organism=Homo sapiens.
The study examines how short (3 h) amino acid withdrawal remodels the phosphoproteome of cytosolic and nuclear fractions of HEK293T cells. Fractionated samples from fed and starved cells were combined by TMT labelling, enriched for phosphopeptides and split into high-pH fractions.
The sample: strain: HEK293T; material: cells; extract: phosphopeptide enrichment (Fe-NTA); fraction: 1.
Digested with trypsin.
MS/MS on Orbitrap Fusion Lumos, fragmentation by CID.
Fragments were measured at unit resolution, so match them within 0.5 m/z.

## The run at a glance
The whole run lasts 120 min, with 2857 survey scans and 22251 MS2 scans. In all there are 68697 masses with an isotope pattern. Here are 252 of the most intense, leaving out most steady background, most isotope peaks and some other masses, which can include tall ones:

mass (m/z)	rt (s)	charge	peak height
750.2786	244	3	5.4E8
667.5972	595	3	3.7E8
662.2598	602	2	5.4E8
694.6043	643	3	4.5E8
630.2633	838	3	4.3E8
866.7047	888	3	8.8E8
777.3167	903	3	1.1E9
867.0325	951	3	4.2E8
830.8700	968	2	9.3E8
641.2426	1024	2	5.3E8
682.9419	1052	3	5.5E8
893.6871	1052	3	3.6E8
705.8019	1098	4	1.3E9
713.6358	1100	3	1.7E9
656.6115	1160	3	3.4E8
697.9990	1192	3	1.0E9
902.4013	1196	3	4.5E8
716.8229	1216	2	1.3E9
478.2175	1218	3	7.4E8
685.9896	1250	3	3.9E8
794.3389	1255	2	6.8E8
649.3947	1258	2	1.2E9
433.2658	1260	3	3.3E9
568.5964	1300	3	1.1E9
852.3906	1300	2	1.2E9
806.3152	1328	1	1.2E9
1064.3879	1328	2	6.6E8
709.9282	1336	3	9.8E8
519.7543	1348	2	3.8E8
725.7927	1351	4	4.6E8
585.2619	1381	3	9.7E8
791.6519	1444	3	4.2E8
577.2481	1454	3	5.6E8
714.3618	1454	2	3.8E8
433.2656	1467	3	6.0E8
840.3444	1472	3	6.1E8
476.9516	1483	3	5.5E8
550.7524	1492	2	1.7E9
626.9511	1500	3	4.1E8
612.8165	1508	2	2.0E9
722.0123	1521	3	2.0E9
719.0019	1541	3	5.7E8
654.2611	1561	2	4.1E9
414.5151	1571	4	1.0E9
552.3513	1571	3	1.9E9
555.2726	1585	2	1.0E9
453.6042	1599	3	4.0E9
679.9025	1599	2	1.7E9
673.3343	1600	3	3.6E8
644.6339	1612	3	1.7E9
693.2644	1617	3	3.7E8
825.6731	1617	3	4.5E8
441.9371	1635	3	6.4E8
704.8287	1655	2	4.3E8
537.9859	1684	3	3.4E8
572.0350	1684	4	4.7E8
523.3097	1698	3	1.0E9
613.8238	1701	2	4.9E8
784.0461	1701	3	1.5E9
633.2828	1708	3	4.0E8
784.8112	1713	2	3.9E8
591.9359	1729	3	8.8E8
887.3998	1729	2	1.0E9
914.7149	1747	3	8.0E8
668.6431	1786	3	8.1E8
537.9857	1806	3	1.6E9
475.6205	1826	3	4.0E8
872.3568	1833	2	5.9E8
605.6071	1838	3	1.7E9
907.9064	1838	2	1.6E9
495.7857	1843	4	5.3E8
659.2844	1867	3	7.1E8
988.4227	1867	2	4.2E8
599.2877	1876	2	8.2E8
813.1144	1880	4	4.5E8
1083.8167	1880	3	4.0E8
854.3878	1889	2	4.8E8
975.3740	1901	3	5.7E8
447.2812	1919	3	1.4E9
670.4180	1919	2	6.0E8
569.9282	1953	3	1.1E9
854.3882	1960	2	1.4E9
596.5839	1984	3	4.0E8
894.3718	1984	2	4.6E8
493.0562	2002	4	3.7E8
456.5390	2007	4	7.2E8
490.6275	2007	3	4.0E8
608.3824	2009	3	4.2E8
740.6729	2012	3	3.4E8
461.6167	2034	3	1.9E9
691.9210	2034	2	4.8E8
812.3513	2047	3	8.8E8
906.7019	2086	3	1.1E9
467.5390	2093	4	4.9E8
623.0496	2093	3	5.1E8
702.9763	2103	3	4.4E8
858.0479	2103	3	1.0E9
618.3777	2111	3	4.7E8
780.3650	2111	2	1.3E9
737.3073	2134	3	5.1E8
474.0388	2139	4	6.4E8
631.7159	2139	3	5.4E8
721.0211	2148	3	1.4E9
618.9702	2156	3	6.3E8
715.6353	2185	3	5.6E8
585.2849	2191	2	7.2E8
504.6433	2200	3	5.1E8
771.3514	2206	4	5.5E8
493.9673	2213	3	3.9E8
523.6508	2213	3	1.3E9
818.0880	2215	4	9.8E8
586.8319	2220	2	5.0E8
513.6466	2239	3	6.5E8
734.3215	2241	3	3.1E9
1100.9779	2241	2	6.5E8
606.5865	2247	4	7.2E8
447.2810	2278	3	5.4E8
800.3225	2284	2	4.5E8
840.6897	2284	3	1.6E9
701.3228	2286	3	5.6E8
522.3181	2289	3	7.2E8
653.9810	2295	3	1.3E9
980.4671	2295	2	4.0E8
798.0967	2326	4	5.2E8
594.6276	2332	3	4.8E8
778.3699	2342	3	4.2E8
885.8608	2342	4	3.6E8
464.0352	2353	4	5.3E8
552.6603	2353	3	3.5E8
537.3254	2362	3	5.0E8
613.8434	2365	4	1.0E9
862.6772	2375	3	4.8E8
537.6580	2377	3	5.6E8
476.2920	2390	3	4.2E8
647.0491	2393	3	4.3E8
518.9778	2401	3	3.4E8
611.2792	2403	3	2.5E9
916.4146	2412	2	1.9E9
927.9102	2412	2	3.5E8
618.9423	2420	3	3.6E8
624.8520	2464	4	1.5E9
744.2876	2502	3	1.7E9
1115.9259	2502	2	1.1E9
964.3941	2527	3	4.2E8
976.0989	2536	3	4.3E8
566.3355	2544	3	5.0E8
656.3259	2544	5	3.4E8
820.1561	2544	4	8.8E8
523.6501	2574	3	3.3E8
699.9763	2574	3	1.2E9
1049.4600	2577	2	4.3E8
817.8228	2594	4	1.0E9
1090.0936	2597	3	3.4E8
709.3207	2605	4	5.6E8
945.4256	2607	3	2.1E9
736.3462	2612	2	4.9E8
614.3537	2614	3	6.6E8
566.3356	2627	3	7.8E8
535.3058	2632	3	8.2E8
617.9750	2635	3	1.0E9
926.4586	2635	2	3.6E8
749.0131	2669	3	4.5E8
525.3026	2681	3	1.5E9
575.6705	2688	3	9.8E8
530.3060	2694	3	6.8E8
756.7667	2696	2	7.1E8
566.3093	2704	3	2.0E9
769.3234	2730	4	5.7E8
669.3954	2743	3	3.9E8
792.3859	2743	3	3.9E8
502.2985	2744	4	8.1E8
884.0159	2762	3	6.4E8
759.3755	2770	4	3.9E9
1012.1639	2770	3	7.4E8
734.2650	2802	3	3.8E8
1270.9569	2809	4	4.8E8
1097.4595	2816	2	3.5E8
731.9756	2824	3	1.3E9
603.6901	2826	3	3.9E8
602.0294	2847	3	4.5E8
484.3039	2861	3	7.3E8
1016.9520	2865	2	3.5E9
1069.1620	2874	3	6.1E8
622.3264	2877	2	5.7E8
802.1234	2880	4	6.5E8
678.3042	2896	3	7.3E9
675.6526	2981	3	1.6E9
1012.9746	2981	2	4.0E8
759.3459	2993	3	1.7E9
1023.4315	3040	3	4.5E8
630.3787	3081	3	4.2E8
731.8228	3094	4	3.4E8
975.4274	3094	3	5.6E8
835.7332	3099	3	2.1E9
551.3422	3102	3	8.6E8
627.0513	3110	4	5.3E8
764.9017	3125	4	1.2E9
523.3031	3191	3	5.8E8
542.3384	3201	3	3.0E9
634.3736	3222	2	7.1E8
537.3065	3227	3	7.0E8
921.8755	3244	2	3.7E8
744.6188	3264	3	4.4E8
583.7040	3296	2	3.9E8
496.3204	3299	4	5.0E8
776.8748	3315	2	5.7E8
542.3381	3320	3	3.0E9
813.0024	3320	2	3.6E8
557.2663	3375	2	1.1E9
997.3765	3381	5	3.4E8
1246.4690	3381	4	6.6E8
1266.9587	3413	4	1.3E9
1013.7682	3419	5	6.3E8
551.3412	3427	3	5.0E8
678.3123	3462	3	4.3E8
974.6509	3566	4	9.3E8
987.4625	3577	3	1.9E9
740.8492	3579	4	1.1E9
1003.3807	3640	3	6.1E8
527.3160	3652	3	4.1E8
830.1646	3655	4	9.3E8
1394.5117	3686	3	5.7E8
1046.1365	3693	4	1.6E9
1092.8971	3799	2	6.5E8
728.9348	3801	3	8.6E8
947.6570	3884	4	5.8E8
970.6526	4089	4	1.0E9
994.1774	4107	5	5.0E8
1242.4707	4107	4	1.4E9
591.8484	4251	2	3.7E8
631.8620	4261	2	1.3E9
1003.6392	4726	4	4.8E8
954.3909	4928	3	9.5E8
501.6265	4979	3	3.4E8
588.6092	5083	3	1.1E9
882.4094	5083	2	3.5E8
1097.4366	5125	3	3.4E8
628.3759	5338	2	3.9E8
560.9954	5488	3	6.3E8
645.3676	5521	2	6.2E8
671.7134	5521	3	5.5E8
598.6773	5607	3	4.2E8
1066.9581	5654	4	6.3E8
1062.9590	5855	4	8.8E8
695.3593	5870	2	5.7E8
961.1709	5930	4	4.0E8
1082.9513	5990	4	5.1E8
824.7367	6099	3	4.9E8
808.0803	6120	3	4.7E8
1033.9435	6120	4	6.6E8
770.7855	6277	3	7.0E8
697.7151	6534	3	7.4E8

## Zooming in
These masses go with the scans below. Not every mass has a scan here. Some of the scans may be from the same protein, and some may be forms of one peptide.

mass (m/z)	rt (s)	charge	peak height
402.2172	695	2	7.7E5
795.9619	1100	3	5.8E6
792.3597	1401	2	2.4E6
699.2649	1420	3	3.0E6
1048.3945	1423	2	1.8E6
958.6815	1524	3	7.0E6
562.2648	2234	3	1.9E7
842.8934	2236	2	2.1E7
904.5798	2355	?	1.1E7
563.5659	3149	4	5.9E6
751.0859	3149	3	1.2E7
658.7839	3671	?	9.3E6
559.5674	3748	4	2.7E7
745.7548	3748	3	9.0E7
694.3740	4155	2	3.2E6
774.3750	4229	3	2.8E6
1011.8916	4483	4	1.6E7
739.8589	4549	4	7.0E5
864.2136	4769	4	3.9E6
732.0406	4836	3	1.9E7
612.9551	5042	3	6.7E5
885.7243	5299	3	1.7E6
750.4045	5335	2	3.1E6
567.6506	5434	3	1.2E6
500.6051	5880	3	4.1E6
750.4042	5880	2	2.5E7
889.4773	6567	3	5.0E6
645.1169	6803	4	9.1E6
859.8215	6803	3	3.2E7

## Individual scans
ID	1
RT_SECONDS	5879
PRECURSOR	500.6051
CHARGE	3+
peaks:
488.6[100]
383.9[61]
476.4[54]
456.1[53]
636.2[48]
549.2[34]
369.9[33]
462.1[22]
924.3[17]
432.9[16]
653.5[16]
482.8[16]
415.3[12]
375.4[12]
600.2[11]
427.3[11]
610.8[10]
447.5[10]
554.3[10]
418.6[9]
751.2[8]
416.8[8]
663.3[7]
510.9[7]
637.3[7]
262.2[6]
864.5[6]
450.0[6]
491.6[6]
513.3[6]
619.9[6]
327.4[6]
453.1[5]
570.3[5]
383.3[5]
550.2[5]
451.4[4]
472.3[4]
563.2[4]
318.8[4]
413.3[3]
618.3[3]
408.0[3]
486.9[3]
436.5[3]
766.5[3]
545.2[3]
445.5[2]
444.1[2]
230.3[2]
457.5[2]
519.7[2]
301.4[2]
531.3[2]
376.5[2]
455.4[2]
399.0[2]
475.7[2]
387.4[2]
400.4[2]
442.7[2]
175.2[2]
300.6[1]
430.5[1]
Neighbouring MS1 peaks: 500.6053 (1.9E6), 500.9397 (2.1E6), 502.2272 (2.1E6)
Possible peptides:
  [+229.1629]-LGLGT[+79.9663]LSSSLSR (confident)
Source protein: Myotubularin-related protein 5 (SBF1, O95248)
Fragment assignments:
y2 262.2
y4 462.1
y5 549.2
y6 636.2
y6²⁺ 318.8
y7²⁺ 375.4
b3 513.3
b4 570.3
b5 751.2
b6 864.5
b6²⁺ 432.9
b7²⁺ 476.4
b8²⁺ 519.7
b9²⁺ 563.2
b10²⁺ 619.9
b11²⁺ 663.3
y4-H2O 444.1
y8-H3PO4²⁺ 416.8
b5-H3PO4 653.5
b6-H3PO4 766.5
b6-H3PO4²⁺ 383.9
b7-H3PO4²⁺ 427.3
b9-H2O²⁺ 554.3
b10-H2O²⁺ 610.8
y5 13C 550.2
y6 13C 637.3

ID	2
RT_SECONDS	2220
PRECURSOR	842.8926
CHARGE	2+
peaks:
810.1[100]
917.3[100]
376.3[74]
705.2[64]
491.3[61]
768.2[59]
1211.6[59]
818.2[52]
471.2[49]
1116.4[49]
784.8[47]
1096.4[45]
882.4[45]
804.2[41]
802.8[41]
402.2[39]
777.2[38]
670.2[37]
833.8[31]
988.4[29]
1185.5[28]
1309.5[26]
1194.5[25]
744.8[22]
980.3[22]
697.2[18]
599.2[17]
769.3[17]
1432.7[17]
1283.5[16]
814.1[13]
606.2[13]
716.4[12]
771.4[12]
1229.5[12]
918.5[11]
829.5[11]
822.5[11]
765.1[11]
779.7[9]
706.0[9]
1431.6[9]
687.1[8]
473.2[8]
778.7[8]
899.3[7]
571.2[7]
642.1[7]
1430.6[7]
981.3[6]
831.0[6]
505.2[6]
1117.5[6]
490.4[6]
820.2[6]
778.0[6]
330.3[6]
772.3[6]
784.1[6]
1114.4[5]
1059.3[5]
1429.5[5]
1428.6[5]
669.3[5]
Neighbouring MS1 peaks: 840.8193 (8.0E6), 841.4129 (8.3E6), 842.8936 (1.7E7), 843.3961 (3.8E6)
Possible peptides:
  [+229.1629]-GDS[+79.9663]GAAPDVDDK[+229.1629] (confident)
Source protein: TP53-binding protein 1 (TP53BP1, Q12888)
Fragment assignments:
y1 376.3
y2 491.3
y3 606.2
y4 705.2
y5 820.2
y6 917.3
y7 988.4
y8 1059.3
y9 1116.4
y10 1283.5
y10²⁺ 642.1
b2 402.2
b5 697.2
b6 768.2
b8 980.3
b10 1194.5
b11 1309.5
y2-H2O 473.2
y4-H2O 687.1
y6-H2O 899.3
y10-H3PO4 1185.5
b3-H3PO4 471.2
b5-H3PO4 599.2
b6-H3PO4 670.2
b8-H3PO4 882.4
b10-H3PO4 1096.4
b11-H3PO4 1211.6
a5 669.3
parent-H2O²⁺ 833.8
b6 13C 769.3
y6 13C 918.5
y9 13C 1117.5

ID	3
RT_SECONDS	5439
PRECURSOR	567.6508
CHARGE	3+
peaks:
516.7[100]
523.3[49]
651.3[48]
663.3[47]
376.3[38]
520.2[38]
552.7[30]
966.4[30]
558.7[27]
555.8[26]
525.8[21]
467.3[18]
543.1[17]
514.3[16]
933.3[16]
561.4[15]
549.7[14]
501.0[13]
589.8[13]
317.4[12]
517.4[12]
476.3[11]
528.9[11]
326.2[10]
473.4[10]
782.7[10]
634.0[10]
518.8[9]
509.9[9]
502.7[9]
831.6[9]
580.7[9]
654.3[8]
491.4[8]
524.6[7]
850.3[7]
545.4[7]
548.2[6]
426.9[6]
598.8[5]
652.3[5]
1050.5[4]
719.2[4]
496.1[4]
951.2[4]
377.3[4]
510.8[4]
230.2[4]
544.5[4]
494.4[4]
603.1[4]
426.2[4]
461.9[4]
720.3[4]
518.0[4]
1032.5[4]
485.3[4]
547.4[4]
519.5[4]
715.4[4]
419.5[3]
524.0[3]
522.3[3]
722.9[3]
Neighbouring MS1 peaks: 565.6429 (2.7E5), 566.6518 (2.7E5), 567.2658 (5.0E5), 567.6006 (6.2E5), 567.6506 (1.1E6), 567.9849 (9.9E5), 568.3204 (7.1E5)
Possible peptides:
  [+229.1629]-LS[+79.9663]PTAATVQFK[+229.1629] (leaning)
  [+229.1629]-LSPT[+79.9663]AATVQFK[+229.1629] (doubtful)
Source protein: B-cell CLL/lymphoma 6 member B protein (BCL6B, Q8N143)
Fragment assignments under the best match:
y1 376.3
y2 523.3
y3 651.3
y3²⁺ 326.2
y6²⁺ 461.9
b6 850.3
b7²⁺ 476.3
b8 1050.5
b8²⁺ 525.8
b9²⁺ 589.8
b10²⁺ 663.3
b7-H2O²⁺ 467.3
b8-H2O 1032.5
b8-H2O²⁺ 516.7
b9-H2O²⁺ 580.7
b10-H2O²⁺ 654.3
y1 13C 377.3
y3 13C 652.3

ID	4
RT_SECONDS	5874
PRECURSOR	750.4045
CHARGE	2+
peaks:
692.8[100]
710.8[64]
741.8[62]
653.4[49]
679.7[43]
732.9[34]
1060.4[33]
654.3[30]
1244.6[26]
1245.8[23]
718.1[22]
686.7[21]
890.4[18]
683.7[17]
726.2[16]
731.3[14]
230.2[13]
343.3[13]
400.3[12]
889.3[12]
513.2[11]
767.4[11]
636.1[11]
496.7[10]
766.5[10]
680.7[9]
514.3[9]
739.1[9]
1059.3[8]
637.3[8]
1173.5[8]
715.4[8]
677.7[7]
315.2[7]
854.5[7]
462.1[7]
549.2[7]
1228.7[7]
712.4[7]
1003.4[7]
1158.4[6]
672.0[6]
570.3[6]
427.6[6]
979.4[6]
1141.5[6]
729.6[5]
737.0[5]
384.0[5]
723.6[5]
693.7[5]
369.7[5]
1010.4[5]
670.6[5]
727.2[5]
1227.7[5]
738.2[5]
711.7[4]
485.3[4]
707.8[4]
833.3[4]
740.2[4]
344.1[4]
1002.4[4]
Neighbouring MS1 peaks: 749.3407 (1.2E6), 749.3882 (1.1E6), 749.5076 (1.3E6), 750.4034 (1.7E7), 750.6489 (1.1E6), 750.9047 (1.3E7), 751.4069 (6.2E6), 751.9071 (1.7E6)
The same neutral mass as scan 1, at another charge and at about the same time. A modification may sit on another residue here, which would move the fragments between the two sites. Shared peaks include scan 1's b3, b4, y4 and y5.
Possible peptides:
  [+229.1629]-LGLGTLS[+79.9663]SSLSR (tentative)
  [+229.1629]-LGLGTLSS[+79.9663]SLSR (doubtful)
  [+229.1629]-LGLGT[+79.9663]LSSSLSR (doubtful)
Source protein: Myotubularin-related protein 5 (SBF1, O95248)
Fragment assignments under the best match:
y4 462.1
y5 549.2
b1 343.3
b2 400.3
b3 513.2
b4 570.3
y7-H3PO4 731.3
y9-H3PO4 889.3
y10-H3PO4 1002.4
b5-H2O 653.4
b6-H2O 766.5
b11-H3PO4 1227.7
a1 315.2
parent-H2O²⁺ 741.8

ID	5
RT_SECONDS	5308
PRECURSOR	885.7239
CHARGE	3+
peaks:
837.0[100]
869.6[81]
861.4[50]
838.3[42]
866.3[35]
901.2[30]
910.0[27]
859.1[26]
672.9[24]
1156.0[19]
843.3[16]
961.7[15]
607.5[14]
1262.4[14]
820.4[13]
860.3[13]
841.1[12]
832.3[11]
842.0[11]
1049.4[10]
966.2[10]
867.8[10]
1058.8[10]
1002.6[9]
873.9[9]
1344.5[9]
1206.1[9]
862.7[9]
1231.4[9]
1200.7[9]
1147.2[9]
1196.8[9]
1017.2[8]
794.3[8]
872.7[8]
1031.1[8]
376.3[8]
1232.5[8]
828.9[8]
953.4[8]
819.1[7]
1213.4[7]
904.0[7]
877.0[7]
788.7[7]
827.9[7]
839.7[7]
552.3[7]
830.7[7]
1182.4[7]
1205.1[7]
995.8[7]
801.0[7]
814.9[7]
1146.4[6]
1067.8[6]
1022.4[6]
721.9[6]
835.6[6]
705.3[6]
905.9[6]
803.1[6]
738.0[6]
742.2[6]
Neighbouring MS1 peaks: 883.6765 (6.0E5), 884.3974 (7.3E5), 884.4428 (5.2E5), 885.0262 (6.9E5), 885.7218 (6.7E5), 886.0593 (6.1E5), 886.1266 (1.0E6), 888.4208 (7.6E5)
Possible peptides:
  [+229.1629]-IDEDGENTQIEDTEPMS[+79.9663]PVLN (fairly confident)
Source protein: TP53-binding protein 1 (TP53BP1, Q12888)
Fragment assignments:
y7 837.0
y8 966.2
y10 1182.4
b9 1231.4
b10 1344.5
b10²⁺ 672.9
b14²⁺ 910.0
b18²⁺ 1156.0
b20²⁺ 1262.4
b17-H3PO4²⁺ 1058.8
b9 13C 1232.5

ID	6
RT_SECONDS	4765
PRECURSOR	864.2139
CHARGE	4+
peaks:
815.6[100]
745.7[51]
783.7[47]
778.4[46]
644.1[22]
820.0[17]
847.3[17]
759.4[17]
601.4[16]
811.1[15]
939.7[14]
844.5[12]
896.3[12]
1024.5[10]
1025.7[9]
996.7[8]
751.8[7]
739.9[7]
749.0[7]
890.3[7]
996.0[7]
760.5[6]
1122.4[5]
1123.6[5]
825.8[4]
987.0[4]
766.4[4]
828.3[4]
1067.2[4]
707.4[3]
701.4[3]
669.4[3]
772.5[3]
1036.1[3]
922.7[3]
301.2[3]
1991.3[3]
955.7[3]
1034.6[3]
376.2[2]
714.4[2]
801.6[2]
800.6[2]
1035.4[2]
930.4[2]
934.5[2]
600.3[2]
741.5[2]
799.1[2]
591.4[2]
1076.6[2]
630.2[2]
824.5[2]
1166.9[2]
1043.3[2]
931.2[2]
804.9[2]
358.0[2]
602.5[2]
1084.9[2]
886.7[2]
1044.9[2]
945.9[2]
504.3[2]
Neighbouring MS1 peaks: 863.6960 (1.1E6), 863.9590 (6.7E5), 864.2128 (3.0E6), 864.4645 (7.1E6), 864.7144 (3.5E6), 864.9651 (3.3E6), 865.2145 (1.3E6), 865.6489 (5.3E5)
Possible peptides:
  [+229.1629]-QSQQPMK[+229.1629]PIS[+79.9663]PVK[+229.1629]DPVS[+79.9663]PASQK[+229.1629] (fairly confident)
Source protein: TP53-binding protein 1 (TP53BP1, Q12888)
Fragment assignments:
y1 376.2
y2 504.3
y3 591.4
y5 759.4
y8 1122.4
y12²⁺ 896.3
b4 701.4
b14³⁺ 778.4
y6-H3PO4 828.3
y8-H3PO4 1024.5
y14-H3PO4²⁺ 987.0
y15-H3PO4²⁺ 1035.4
b10-H3PO4²⁺ 783.7
b14-H3PO4³⁺ 745.7
b19-H3PO4³⁺ 922.7
b7²⁺ or y4-H2O 644.1
y11²⁺ or y12-H3PO4²⁺ 847.3
y5 13C 760.5
y8 13C 1123.6

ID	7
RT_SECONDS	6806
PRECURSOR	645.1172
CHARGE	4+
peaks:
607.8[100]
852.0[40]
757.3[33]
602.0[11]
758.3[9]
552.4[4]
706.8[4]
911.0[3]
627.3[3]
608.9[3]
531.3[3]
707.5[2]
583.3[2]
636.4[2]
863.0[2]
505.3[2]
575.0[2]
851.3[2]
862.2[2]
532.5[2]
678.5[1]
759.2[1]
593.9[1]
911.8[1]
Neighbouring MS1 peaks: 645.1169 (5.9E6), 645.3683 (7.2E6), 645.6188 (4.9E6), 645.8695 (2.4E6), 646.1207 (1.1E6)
Possible peptides:
  [+229.1629]-EGDIIPPLTGAT[+79.9663]PPLIGHLK[+229.1629] (fairly confident)
Source protein: TP53-binding protein 1 (TP53BP1, Q12888)
Fragment assignments:
y8²⁺ 552.4
y15²⁺ 911.0
y15³⁺ 607.8
b3 531.3
y15-H2O³⁺ 602.0
b5 or y12²⁺ 757.3

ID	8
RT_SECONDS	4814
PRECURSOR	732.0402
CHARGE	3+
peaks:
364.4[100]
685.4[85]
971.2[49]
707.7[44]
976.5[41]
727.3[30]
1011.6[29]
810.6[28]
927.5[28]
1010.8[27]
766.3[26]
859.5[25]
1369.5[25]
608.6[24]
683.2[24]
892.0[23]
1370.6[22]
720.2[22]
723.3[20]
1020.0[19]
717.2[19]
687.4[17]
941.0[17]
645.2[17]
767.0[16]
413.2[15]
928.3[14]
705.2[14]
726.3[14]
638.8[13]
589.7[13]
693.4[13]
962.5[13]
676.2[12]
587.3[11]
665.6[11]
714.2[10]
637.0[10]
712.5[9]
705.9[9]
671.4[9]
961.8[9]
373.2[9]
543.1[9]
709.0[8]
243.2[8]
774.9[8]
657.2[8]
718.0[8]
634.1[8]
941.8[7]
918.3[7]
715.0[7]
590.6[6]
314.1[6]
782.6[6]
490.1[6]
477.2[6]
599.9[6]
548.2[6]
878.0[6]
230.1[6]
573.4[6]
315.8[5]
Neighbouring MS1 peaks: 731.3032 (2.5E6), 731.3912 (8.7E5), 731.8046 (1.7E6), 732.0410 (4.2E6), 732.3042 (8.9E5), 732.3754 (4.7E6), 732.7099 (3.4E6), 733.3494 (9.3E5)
Possible peptides:
  [+229.1629]-K[+229.1629]AS[+79.9663]PPSGLWSPAYASH (fairly confident)
  [+229.1629]-K[+229.1629]ASPPS[+79.9663]GLWSPAYASH (doubtful)
Source protein: Nuclear pore membrane glycoprotein 210 (NUP210, Q8TEM1)
Fragment assignments under the best match:
y2 243.2
y3 314.1
y4 477.2
y5 548.2
y6 645.2
y8 918.3
y12²⁺ 637.0
y13 1369.5
y13²⁺ 685.4
b1 587.3
b8²⁺ 638.8
b12²⁺ 859.5
b13²⁺ 941.0
b14²⁺ 976.5
b15²⁺ 1020.0
y7-H2O 714.2
y13-H2O²⁺ 676.2
b3-H3PO4 727.3
b3-H3PO4²⁺ 364.4
b8-H3PO4²⁺ 589.7
b9-H3PO4²⁺ 683.2
b10-H2O²⁺ 766.3
b11-H3PO4²⁺ 774.9
b12-H3PO4²⁺ 810.6
b13-H3PO4²⁺ 892.0
b14-H3PO4²⁺ 927.5
b15-H3PO4²⁺ 971.2
b3²⁺ or b4-H3PO4²⁺ 413.2
y13 13C 1370.6

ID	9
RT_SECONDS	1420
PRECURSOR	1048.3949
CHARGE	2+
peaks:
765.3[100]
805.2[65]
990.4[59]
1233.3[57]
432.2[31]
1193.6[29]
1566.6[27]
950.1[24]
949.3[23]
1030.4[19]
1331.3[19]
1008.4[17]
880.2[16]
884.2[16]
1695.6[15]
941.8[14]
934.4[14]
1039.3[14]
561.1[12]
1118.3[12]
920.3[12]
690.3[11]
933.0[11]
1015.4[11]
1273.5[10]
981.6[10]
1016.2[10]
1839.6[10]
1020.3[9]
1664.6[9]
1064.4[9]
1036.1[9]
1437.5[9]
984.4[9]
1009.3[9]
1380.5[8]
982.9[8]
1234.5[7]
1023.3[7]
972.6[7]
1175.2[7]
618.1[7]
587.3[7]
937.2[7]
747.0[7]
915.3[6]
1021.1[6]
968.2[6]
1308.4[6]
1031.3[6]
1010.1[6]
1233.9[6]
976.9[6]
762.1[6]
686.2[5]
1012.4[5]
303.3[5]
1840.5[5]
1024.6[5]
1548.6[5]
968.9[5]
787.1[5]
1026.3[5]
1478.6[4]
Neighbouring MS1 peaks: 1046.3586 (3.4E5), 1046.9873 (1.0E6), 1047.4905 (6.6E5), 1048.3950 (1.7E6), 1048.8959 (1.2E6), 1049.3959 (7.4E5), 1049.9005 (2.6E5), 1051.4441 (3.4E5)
Possible peptides:
  [+229.1629]-SDEEDEDS[+79.9663]DFGEEQR (confident)
Source protein: Glycerol-3-phosphate acyltransferase 1, mitochondrial (GPAM, Q9HCL2)
Fragment assignments:
y5 618.1
y6 765.3
y7 880.2
b4 690.3
b5 805.2
b6 934.4
b9 1331.3
b10 1478.6
y8-H3PO4 949.3
y8-NH3 1030.4
y9-H3PO4 1064.4
y11-H3PO4 1308.4
b5-H2O 787.1
b8-H3PO4 1118.3
b9-H3PO4 1233.3
b10-H3PO4 1380.5
b13-H3PO4 1695.6
b2 or y3 432.2
y4 or b3 561.1
y12-H3PO4 or b11-H3PO4 1437.5
y13-H3PO4 or b12-H3PO4 1566.6
y13 or b12 1664.6
parent-H2O²⁺ 1039.3

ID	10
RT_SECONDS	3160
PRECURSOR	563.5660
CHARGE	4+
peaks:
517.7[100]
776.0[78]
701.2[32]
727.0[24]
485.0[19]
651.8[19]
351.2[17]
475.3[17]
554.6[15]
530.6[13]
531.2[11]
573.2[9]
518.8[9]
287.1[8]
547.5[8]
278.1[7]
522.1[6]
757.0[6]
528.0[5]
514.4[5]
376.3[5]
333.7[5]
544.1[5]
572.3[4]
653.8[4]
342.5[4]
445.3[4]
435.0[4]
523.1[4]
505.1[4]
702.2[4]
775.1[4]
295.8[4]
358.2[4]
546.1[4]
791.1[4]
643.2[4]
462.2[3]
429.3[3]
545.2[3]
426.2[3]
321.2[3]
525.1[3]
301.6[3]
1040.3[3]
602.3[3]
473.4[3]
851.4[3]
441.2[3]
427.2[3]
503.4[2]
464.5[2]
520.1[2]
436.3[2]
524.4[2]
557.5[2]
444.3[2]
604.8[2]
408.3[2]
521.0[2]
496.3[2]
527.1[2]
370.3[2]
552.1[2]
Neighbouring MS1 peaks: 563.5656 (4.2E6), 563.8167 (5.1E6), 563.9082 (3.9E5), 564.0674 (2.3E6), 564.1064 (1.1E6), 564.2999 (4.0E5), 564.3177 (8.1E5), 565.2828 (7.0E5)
Possible peptides:
  [+229.1629]-QSQQPM[+15.9949]K[+229.1629]PIS[+79.9663]PVK[+229.1629] (confident)
Source protein: TP53-binding protein 1 (TP53BP1, Q12888)
Fragment assignments:
y1 376.3
y3 572.3
y7²⁺ 653.8
y9²⁺ 776.0
y9³⁺ 517.7
b2 445.3
b3 573.2
b4 701.2
b4²⁺ 351.2
b7²⁺ 651.8
b9²⁺ 757.0
y4-H3PO4²⁺ 321.2
y6-H3PO4 851.4
y6-H3PO4²⁺ 426.2
y9-H3PO4²⁺ 727.0
b3²⁺ or y3²⁺ 287.1
y2 or y6²⁺ 475.3
b4 13C 702.2

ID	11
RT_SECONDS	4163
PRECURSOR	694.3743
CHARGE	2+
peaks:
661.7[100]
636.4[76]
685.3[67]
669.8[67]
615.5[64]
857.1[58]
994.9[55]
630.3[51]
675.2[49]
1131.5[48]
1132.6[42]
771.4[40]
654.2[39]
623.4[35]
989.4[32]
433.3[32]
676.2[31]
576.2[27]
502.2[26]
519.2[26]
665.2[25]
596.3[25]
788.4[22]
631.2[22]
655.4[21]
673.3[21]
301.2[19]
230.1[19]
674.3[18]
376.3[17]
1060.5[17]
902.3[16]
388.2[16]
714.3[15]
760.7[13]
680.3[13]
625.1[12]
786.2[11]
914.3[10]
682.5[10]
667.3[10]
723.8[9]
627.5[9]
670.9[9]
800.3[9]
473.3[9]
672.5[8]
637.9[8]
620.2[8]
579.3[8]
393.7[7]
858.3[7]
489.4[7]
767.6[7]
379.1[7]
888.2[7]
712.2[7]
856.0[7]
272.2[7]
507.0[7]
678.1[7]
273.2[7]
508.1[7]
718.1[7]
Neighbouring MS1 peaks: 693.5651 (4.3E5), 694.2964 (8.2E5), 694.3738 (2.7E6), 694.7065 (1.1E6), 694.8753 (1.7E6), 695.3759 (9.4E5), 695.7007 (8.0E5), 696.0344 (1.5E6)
Possible peptides:
  [+229.1629]-ASMGVLS[+79.9663]GK[+229.1629] (confident)
Source protein: TP53-binding protein 1 (TP53BP1, Q12888)
Fragment assignments:
y1 376.3
y2 433.3
b1 301.2
b2 388.2
b3 519.2
b4 576.2
b5 675.2
b6 788.4
y3-H3PO4 502.2
y4-H3PO4 615.5
y5-H3PO4 714.3
y6-H3PO4 771.4
y7-H3PO4 902.3
y8-H3PO4 989.4
b8-H3PO4 914.3
parent-H2O²⁺ 685.3

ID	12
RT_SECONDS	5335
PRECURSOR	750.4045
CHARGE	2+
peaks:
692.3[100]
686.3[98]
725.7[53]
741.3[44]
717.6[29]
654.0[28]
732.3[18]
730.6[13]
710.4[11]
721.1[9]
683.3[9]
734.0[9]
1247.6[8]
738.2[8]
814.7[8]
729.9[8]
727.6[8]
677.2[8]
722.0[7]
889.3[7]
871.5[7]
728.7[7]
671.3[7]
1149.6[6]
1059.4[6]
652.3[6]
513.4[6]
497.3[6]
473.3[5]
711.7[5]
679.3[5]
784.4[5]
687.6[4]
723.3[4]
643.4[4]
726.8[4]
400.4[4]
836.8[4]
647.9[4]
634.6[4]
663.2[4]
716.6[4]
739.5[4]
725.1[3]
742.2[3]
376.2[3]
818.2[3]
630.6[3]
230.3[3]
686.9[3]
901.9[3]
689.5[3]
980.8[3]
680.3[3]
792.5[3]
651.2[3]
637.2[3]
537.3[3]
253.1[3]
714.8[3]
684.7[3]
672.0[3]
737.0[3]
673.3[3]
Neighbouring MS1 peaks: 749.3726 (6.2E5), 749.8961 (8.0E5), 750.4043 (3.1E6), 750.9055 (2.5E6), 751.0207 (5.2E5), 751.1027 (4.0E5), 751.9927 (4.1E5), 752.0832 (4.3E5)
Possible peptides:
  [+229.1629]-LGLGTLSSS[+79.9663]LSR (tentative)
  [+229.1629]-LGLGTLSS[+79.9663]SLSR (doubtful)
  [+229.1629]-LGLGTLSSSLS[+79.9663]R (doubtful)
Source protein: Myotubularin-related protein 5 (SBF1, O95248)
Fragment assignments under the best match:
b2 400.4
b3 513.4
b6 784.4
b7 871.5
a5 643.4
parent-H2O²⁺ 741.3

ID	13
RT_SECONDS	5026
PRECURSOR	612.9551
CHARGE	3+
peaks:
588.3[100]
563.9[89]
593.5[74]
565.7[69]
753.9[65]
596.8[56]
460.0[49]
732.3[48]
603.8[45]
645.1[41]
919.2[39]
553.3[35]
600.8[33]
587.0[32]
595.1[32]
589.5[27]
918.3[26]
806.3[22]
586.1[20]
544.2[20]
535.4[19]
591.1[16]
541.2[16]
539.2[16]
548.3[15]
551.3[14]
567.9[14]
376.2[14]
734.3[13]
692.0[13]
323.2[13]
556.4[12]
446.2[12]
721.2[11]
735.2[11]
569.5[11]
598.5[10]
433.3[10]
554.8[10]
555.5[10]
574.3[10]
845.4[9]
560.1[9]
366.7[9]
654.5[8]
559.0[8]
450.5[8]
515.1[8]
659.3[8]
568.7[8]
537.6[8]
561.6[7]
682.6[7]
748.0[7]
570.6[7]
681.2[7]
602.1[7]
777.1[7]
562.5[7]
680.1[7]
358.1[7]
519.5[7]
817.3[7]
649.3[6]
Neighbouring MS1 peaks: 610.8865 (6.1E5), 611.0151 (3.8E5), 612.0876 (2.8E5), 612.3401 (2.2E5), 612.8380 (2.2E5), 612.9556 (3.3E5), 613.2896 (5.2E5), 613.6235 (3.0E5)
Against scan 8, the neutral mass is about 357.26 Da lighter. The peaks in common include scan 8's y5, y6 and y8.
Possible peptides:
  [+229.1629]-AS[+79.9663]PPSGLWSPAYASH (fairly confident)
  [+229.1629]-ASPPS[+79.9663]GLWSPAYASH (doubtful)
Source protein: Nuclear pore membrane glycoprotein 210 (NUP210, Q8TEM1)
Fragment assignments under the best match:
y5 548.3
y6 645.1
y6²⁺ 323.2
y7 732.3
y7²⁺ 366.7
y8 918.3
y11²⁺ 588.3
b6 806.3
b7 919.2
b8²⁺ 553.3
b9²⁺ 596.8
y8²⁺ or b7²⁺ 460.0

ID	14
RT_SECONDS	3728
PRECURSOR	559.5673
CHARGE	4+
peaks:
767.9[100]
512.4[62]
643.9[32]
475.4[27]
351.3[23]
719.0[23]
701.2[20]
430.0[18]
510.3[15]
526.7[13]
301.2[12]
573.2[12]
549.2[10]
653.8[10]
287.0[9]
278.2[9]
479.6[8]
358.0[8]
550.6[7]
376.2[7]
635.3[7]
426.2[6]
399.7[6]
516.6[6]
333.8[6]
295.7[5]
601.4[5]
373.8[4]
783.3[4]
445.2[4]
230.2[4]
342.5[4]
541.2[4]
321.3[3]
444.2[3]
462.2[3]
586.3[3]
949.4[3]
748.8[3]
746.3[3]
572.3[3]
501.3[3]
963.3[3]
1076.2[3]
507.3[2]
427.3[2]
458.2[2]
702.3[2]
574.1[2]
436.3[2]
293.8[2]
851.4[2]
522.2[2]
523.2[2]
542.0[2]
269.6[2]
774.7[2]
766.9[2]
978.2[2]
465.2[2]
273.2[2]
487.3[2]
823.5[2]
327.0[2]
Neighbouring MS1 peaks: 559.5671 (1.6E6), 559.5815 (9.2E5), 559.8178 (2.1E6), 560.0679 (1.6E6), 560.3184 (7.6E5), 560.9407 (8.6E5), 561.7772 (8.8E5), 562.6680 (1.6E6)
Compared with scan 10, the neutral mass is about 15.99 Da lighter. The peaks in common include that scan's b2, b3, b4, b4²⁺, y1, y3 and y7²⁺. Shifted by that mass, divided by the ion's charge: that scan's b7²⁺ to 643.9, b9²⁺ to 748.8, y9²⁺ to 767.9, y9³⁺ to 512.4.
Possible peptides:
  [+229.1629]-QSQQPMK[+229.1629]PIS[+79.9663]PVK[+229.1629] (confident)
Source protein: TP53-binding protein 1 (TP53BP1, Q12888)
Fragment assignments:
y1 376.2
y3 572.3
y6 949.4
y7²⁺ 653.8
y9²⁺ 767.9
y9³⁺ 512.4
b2 445.2
b3 573.2
b4 701.2
b4²⁺ 351.3
b7²⁺ 643.9
b9²⁺ 748.8
y2-NH3 458.2
y4-H3PO4²⁺ 321.3
y6-H3PO4 851.4
y6-H3PO4²⁺ 426.2
b3²⁺ or y3²⁺ 287.0
y2 or y6²⁺ 475.4
y9-H3PO4²⁺ or y8²⁺ 719.0
b3 13C 574.1
b4 13C 702.3

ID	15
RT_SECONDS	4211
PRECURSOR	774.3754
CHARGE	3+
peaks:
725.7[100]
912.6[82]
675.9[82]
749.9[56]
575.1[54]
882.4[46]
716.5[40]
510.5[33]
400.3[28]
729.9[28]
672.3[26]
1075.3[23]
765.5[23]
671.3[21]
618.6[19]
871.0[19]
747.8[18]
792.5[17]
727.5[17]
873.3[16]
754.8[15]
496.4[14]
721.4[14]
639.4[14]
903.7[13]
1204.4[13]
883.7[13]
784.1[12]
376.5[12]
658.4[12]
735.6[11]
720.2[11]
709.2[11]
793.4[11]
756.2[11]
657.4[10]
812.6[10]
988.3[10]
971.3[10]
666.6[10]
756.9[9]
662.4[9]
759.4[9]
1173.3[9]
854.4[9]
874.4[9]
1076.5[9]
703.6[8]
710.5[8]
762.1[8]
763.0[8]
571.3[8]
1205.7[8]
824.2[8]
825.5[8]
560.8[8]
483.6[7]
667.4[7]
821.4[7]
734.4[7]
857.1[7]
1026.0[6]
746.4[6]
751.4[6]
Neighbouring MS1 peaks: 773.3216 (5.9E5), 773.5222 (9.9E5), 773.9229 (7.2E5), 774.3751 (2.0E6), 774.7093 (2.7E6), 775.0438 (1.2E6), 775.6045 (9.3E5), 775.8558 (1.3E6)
Possible peptides:
  [+229.1629]-GGLNTPLHESDFSGVT[+79.9663]PQR (confident)
Source protein: Cell division cycle 5-like protein (CDC5L, Q99459)
Fragment assignments:
y3 400.3
y7 824.2
y8 971.3
y10 1173.3
y14²⁺ 825.5
b4 571.3
b5 672.3
b7 882.4
b8²⁺ 510.5
b9²⁺ 575.1
b10²⁺ 618.6
b11²⁺ 675.9
b12²⁺ 749.9
b14²⁺ 821.4
b15²⁺ 871.0
y6-H3PO4 639.4
y8-H3PO4 873.3
y12-H3PO4²⁺ 671.3
b6-H2O 751.4
b16-H3PO4²⁺ 912.6
y12²⁺ or y6-NH3 720.2
y8-H3PO4 13C 874.4

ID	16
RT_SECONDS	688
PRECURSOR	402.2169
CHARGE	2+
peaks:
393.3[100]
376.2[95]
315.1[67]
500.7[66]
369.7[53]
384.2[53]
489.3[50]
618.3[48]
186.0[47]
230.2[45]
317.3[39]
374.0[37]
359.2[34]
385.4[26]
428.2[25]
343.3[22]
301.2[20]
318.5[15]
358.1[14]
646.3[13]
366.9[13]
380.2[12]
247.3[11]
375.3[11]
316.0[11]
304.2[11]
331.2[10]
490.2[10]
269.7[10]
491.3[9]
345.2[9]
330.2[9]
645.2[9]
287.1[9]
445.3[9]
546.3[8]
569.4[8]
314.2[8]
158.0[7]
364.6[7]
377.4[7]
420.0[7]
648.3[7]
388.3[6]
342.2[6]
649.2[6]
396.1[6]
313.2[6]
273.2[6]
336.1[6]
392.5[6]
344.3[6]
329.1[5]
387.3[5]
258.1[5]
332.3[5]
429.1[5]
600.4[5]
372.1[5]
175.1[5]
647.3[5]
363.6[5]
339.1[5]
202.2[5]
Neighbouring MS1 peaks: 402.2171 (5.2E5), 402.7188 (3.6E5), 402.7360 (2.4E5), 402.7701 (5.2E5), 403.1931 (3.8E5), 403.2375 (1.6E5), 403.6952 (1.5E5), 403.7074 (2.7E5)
Possible peptides: not identified

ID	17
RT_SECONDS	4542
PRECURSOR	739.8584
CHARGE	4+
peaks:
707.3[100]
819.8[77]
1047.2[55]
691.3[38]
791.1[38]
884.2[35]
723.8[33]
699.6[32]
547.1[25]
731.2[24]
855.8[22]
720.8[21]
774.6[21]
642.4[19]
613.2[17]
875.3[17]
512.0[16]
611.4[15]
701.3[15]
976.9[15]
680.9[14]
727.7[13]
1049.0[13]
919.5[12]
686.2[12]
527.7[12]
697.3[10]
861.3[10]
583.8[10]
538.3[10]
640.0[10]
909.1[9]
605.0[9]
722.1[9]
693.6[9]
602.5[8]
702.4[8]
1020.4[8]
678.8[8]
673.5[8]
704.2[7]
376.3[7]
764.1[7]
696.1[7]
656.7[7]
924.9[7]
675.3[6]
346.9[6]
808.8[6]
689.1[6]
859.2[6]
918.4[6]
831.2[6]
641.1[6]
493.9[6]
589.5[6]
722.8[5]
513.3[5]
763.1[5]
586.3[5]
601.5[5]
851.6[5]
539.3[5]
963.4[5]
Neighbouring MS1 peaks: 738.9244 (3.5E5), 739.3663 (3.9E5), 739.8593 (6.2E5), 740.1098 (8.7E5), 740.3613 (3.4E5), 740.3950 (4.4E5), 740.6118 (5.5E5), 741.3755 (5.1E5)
Possible peptides:
  [+229.1629]-APAS[+79.9663]PGAGSDAQGPQFGWDHSLHK[+229.1629] (fairly confident)
Source protein: DDB1- and CUL4-associated factor 12 (DCAF12, Q5T6F0)
Fragment assignments:
y1 376.3
y2 513.3
y8²⁺ 605.0
y11²⁺ 791.1
y12²⁺ 819.8
y14³⁺ 613.2
y15²⁺ 976.9
y17³⁺ 699.6
y20³⁺ 774.6
b7 861.3
b8 918.4
b4-H3PO4 538.3
b12-H3PO4²⁺ 611.4
b13-H3PO4²⁺ 640.0

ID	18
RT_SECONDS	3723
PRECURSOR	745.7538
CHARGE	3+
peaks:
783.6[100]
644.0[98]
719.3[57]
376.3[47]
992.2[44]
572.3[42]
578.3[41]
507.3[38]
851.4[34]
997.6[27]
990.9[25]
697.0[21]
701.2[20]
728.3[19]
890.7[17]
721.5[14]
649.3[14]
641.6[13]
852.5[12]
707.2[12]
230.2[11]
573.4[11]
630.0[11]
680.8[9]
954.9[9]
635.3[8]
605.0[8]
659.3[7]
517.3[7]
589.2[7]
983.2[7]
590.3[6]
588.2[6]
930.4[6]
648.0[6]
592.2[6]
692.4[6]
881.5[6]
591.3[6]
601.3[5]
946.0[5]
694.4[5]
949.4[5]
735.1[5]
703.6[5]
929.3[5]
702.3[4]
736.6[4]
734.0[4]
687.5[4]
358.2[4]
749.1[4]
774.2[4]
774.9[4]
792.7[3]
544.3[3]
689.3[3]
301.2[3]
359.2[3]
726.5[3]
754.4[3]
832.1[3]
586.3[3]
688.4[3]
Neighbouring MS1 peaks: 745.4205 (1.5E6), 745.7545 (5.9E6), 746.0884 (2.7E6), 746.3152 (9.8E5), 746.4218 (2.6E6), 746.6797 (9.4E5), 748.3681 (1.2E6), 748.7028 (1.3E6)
Same neutral mass as scan 14, at another charge and at about the same time. Recurring here: scan 14's b4, b7²⁺, b9²⁺, y1 and y3.
Possible peptides:
  [+229.1629]-QSQQPMK[+229.1629]PIS[+79.9663]PVK[+229.1629] (confident)
Source protein: TP53-binding protein 1 (TP53BP1, Q12888)
Fragment assignments:
y1 376.3
y3 572.3
b4 701.2
b7²⁺ 644.0
b8²⁺ 692.4
b9²⁺ 749.1
y4-H2O 721.5
y5-H3PO4 754.4
y7-H3PO4²⁺ 605.0
y12-H3PO4²⁺ 890.7
b10-H3PO4²⁺ 783.6
b7-NH3²⁺ or b7-H2O²⁺ 635.3
y8²⁺ or y9-H3PO4²⁺ 719.3
b4 13C 702.3

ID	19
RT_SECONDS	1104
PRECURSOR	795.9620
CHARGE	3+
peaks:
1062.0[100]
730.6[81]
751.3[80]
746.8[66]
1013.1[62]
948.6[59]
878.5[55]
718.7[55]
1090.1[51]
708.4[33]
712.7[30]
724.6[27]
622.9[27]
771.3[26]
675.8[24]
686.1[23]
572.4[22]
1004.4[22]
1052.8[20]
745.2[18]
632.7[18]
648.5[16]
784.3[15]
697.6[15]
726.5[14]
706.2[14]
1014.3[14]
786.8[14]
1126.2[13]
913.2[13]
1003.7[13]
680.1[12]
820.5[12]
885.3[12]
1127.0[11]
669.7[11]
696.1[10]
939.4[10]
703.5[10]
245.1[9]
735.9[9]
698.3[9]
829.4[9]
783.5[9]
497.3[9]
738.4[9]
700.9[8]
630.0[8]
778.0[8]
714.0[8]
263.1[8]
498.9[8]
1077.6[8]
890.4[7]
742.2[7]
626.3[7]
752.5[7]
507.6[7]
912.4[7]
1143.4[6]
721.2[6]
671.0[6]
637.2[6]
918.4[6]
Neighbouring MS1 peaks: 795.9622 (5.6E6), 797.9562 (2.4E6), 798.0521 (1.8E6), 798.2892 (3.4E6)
Possible peptides: none found

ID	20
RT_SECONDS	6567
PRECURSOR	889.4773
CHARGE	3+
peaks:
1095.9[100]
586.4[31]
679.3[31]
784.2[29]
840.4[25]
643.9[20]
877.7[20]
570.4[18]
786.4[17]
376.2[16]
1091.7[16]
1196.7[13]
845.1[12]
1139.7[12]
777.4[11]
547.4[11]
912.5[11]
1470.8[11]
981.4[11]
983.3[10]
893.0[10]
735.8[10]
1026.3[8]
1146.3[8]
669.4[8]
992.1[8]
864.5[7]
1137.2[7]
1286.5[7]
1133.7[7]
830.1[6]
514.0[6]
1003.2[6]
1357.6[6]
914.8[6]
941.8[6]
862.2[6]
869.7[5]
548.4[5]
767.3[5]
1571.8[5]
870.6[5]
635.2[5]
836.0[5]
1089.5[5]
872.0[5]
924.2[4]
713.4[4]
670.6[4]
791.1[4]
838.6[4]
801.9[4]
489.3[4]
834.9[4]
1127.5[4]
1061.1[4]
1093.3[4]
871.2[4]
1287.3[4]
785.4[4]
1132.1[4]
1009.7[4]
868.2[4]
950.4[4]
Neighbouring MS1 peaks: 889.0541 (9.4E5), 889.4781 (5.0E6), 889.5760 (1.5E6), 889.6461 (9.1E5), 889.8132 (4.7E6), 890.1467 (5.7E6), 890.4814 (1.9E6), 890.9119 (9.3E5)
Possible peptides:
  [+229.1629]-ILQEAQNLM[+15.9949]ALTNVDT[+79.9663]PLK[+229.1629] (confident)
Source protein: Cell division cycle 5-like protein (CDC5L, Q99459)
Fragment assignments:
y1 376.2
y2 489.3
y3 586.4
y4 767.3
y6 981.4
y7 1095.9
y8 1196.7
y13²⁺ 877.7
b4 713.4
b6 912.5
b7 1026.3
b8 1139.7
b8²⁺ 570.4
b9 1286.5
b9²⁺ 643.9
b10 1357.6
b10²⁺ 679.3
b11 1470.8
b11²⁺ 735.8
b12 1571.8
b12²⁺ 786.4
b15²⁺ 950.4
b17²⁺ 1089.5
b18²⁺ 1146.3
y4-H3PO4 669.4
y5-H2O 864.5
b12-H2O²⁺ 777.4
b16-H3PO4²⁺ 992.1
b18-H2O²⁺ 1137.2
b5 or y5-H3PO4 784.2
b14²⁺ or y14-H3PO4²⁺ 893.0

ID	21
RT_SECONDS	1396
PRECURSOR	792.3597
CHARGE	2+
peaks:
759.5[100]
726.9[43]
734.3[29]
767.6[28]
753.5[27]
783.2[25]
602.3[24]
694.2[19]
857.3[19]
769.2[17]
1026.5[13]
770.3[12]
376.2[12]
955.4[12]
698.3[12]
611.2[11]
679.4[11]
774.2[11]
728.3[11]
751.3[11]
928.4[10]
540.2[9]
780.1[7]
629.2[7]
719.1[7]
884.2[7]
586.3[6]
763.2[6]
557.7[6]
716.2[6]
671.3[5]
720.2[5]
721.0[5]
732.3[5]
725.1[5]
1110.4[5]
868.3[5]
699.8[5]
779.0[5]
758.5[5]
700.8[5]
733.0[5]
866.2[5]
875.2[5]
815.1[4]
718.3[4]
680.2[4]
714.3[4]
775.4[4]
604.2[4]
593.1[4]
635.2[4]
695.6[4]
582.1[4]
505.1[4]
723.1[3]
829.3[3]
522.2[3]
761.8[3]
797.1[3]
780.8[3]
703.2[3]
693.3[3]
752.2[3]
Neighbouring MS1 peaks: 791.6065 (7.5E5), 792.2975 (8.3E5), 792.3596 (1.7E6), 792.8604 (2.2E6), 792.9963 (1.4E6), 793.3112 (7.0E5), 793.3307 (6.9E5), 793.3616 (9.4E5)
Possible peptides: no confident match

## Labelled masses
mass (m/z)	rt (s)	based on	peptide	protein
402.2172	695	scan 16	unknown	-
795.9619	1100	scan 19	unknown	-
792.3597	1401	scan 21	unknown	-
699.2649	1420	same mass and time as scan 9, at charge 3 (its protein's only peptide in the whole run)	[+229.1629]-SDEEDEDS[+79.9663]DFGEEQR	GPAM (rests on one peptide)
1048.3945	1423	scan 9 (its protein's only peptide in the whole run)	[+229.1629]-SDEEDEDS[+79.9663]DFGEEQR	GPAM (rests on one peptide)
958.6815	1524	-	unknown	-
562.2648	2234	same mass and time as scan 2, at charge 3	[+229.1629]-GDS[+79.9663]GAAPDVDDK[+229.1629]	TP53BP1
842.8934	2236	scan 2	[+229.1629]-GDS[+79.9663]GAAPDVDDK[+229.1629]	TP53BP1
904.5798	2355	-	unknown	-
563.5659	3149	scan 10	[+229.1629]-QSQQPM[+15.9949]K[+229.1629]PIS[+79.9663]PVK[+229.1629]	TP53BP1
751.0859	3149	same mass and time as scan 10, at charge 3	[+229.1629]-QSQQPM[+15.9949]K[+229.1629]PIS[+79.9663]PVK[+229.1629]	TP53BP1
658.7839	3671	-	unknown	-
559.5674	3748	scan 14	[+229.1629]-QSQQPMK[+229.1629]PIS[+79.9663]PVK[+229.1629]	TP53BP1
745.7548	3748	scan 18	[+229.1629]-QSQQPMK[+229.1629]PIS[+79.9663]PVK[+229.1629]	TP53BP1
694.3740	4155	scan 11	[+229.1629]-ASMGVLS[+79.9663]GK[+229.1629]	TP53BP1
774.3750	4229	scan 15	[+229.1629]-GGLNTPLHESDFSGVT[+79.9663]PQR	CDC5L
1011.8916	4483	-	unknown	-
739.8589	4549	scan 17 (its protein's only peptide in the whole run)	[+229.1629]-APAS[+79.9663]PGAGSDAQGPQFGWDHSLHK[+229.1629]	DCAF12 (rests on one peptide)
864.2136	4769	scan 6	[+229.1629]-QSQQPMK[+229.1629]PIS[+79.9663]PVK[+229.1629]DPVS[+79.9663]PASQK[+229.1629]	TP53BP1
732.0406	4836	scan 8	[+229.1629]-K[+229.1629]AS[+79.9663]PPSGLWSPAYASH (site uncertain)	NUP210
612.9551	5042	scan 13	[+229.1629]-AS[+79.9663]PPSGLWSPAYASH (site uncertain)	NUP210
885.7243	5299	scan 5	[+229.1629]-IDEDGENTQIEDTEPMS[+79.9663]PVLN	TP53BP1
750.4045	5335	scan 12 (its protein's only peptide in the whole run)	[+229.1629]-LGLGTLSSS[+79.9663]LSR (site uncertain)	SBF1 (rests on one peptide)
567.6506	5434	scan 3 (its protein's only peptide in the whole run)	[+229.1629]-LS[+79.9663]PTAATVQFK[+229.1629] (site uncertain)	BCL6B (rests on one peptide)
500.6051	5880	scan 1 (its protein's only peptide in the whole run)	[+229.1629]-LGLGT[+79.9663]LSSSLSR	SBF1 (rests on one peptide)
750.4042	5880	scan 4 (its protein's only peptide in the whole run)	[+229.1629]-LGLGTLS[+79.9663]SSLSR (site uncertain)	SBF1 (rests on one peptide)
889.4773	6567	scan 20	[+229.1629]-ILQEAQNLM[+15.9949]ALTNVDT[+79.9663]PLK[+229.1629]	CDC5L
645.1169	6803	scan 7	[+229.1629]-EGDIIPPLTGAT[+79.9663]PPLIGHLK[+229.1629]	TP53BP1
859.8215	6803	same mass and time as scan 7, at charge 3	[+229.1629]-EGDIIPPLTGAT[+79.9663]PPLIGHLK[+229.1629]	TP53BP1

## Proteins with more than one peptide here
- Scans 2, 5, 6, 7, 10, 11, 14 and 18: 6 peptides of TP53-binding protein 1 (TP53BP1, Q12888). These scans cover residues 536-556, 911-930, 973-984, 1085-1106 and 1659-1667 of its 1972 residues.
- Scans 8 and 13: 2 peptides of Nuclear pore membrane glycoprotein 210 (NUP210, Q8TEM1). These scans cover residues 1872-1887 of its 1887 residues.
- Scans 15 and 20: 2 peptides of Cell division cycle 5-like protein (CDC5L, Q99459). These scans cover residues 362-399 of its 802 residues.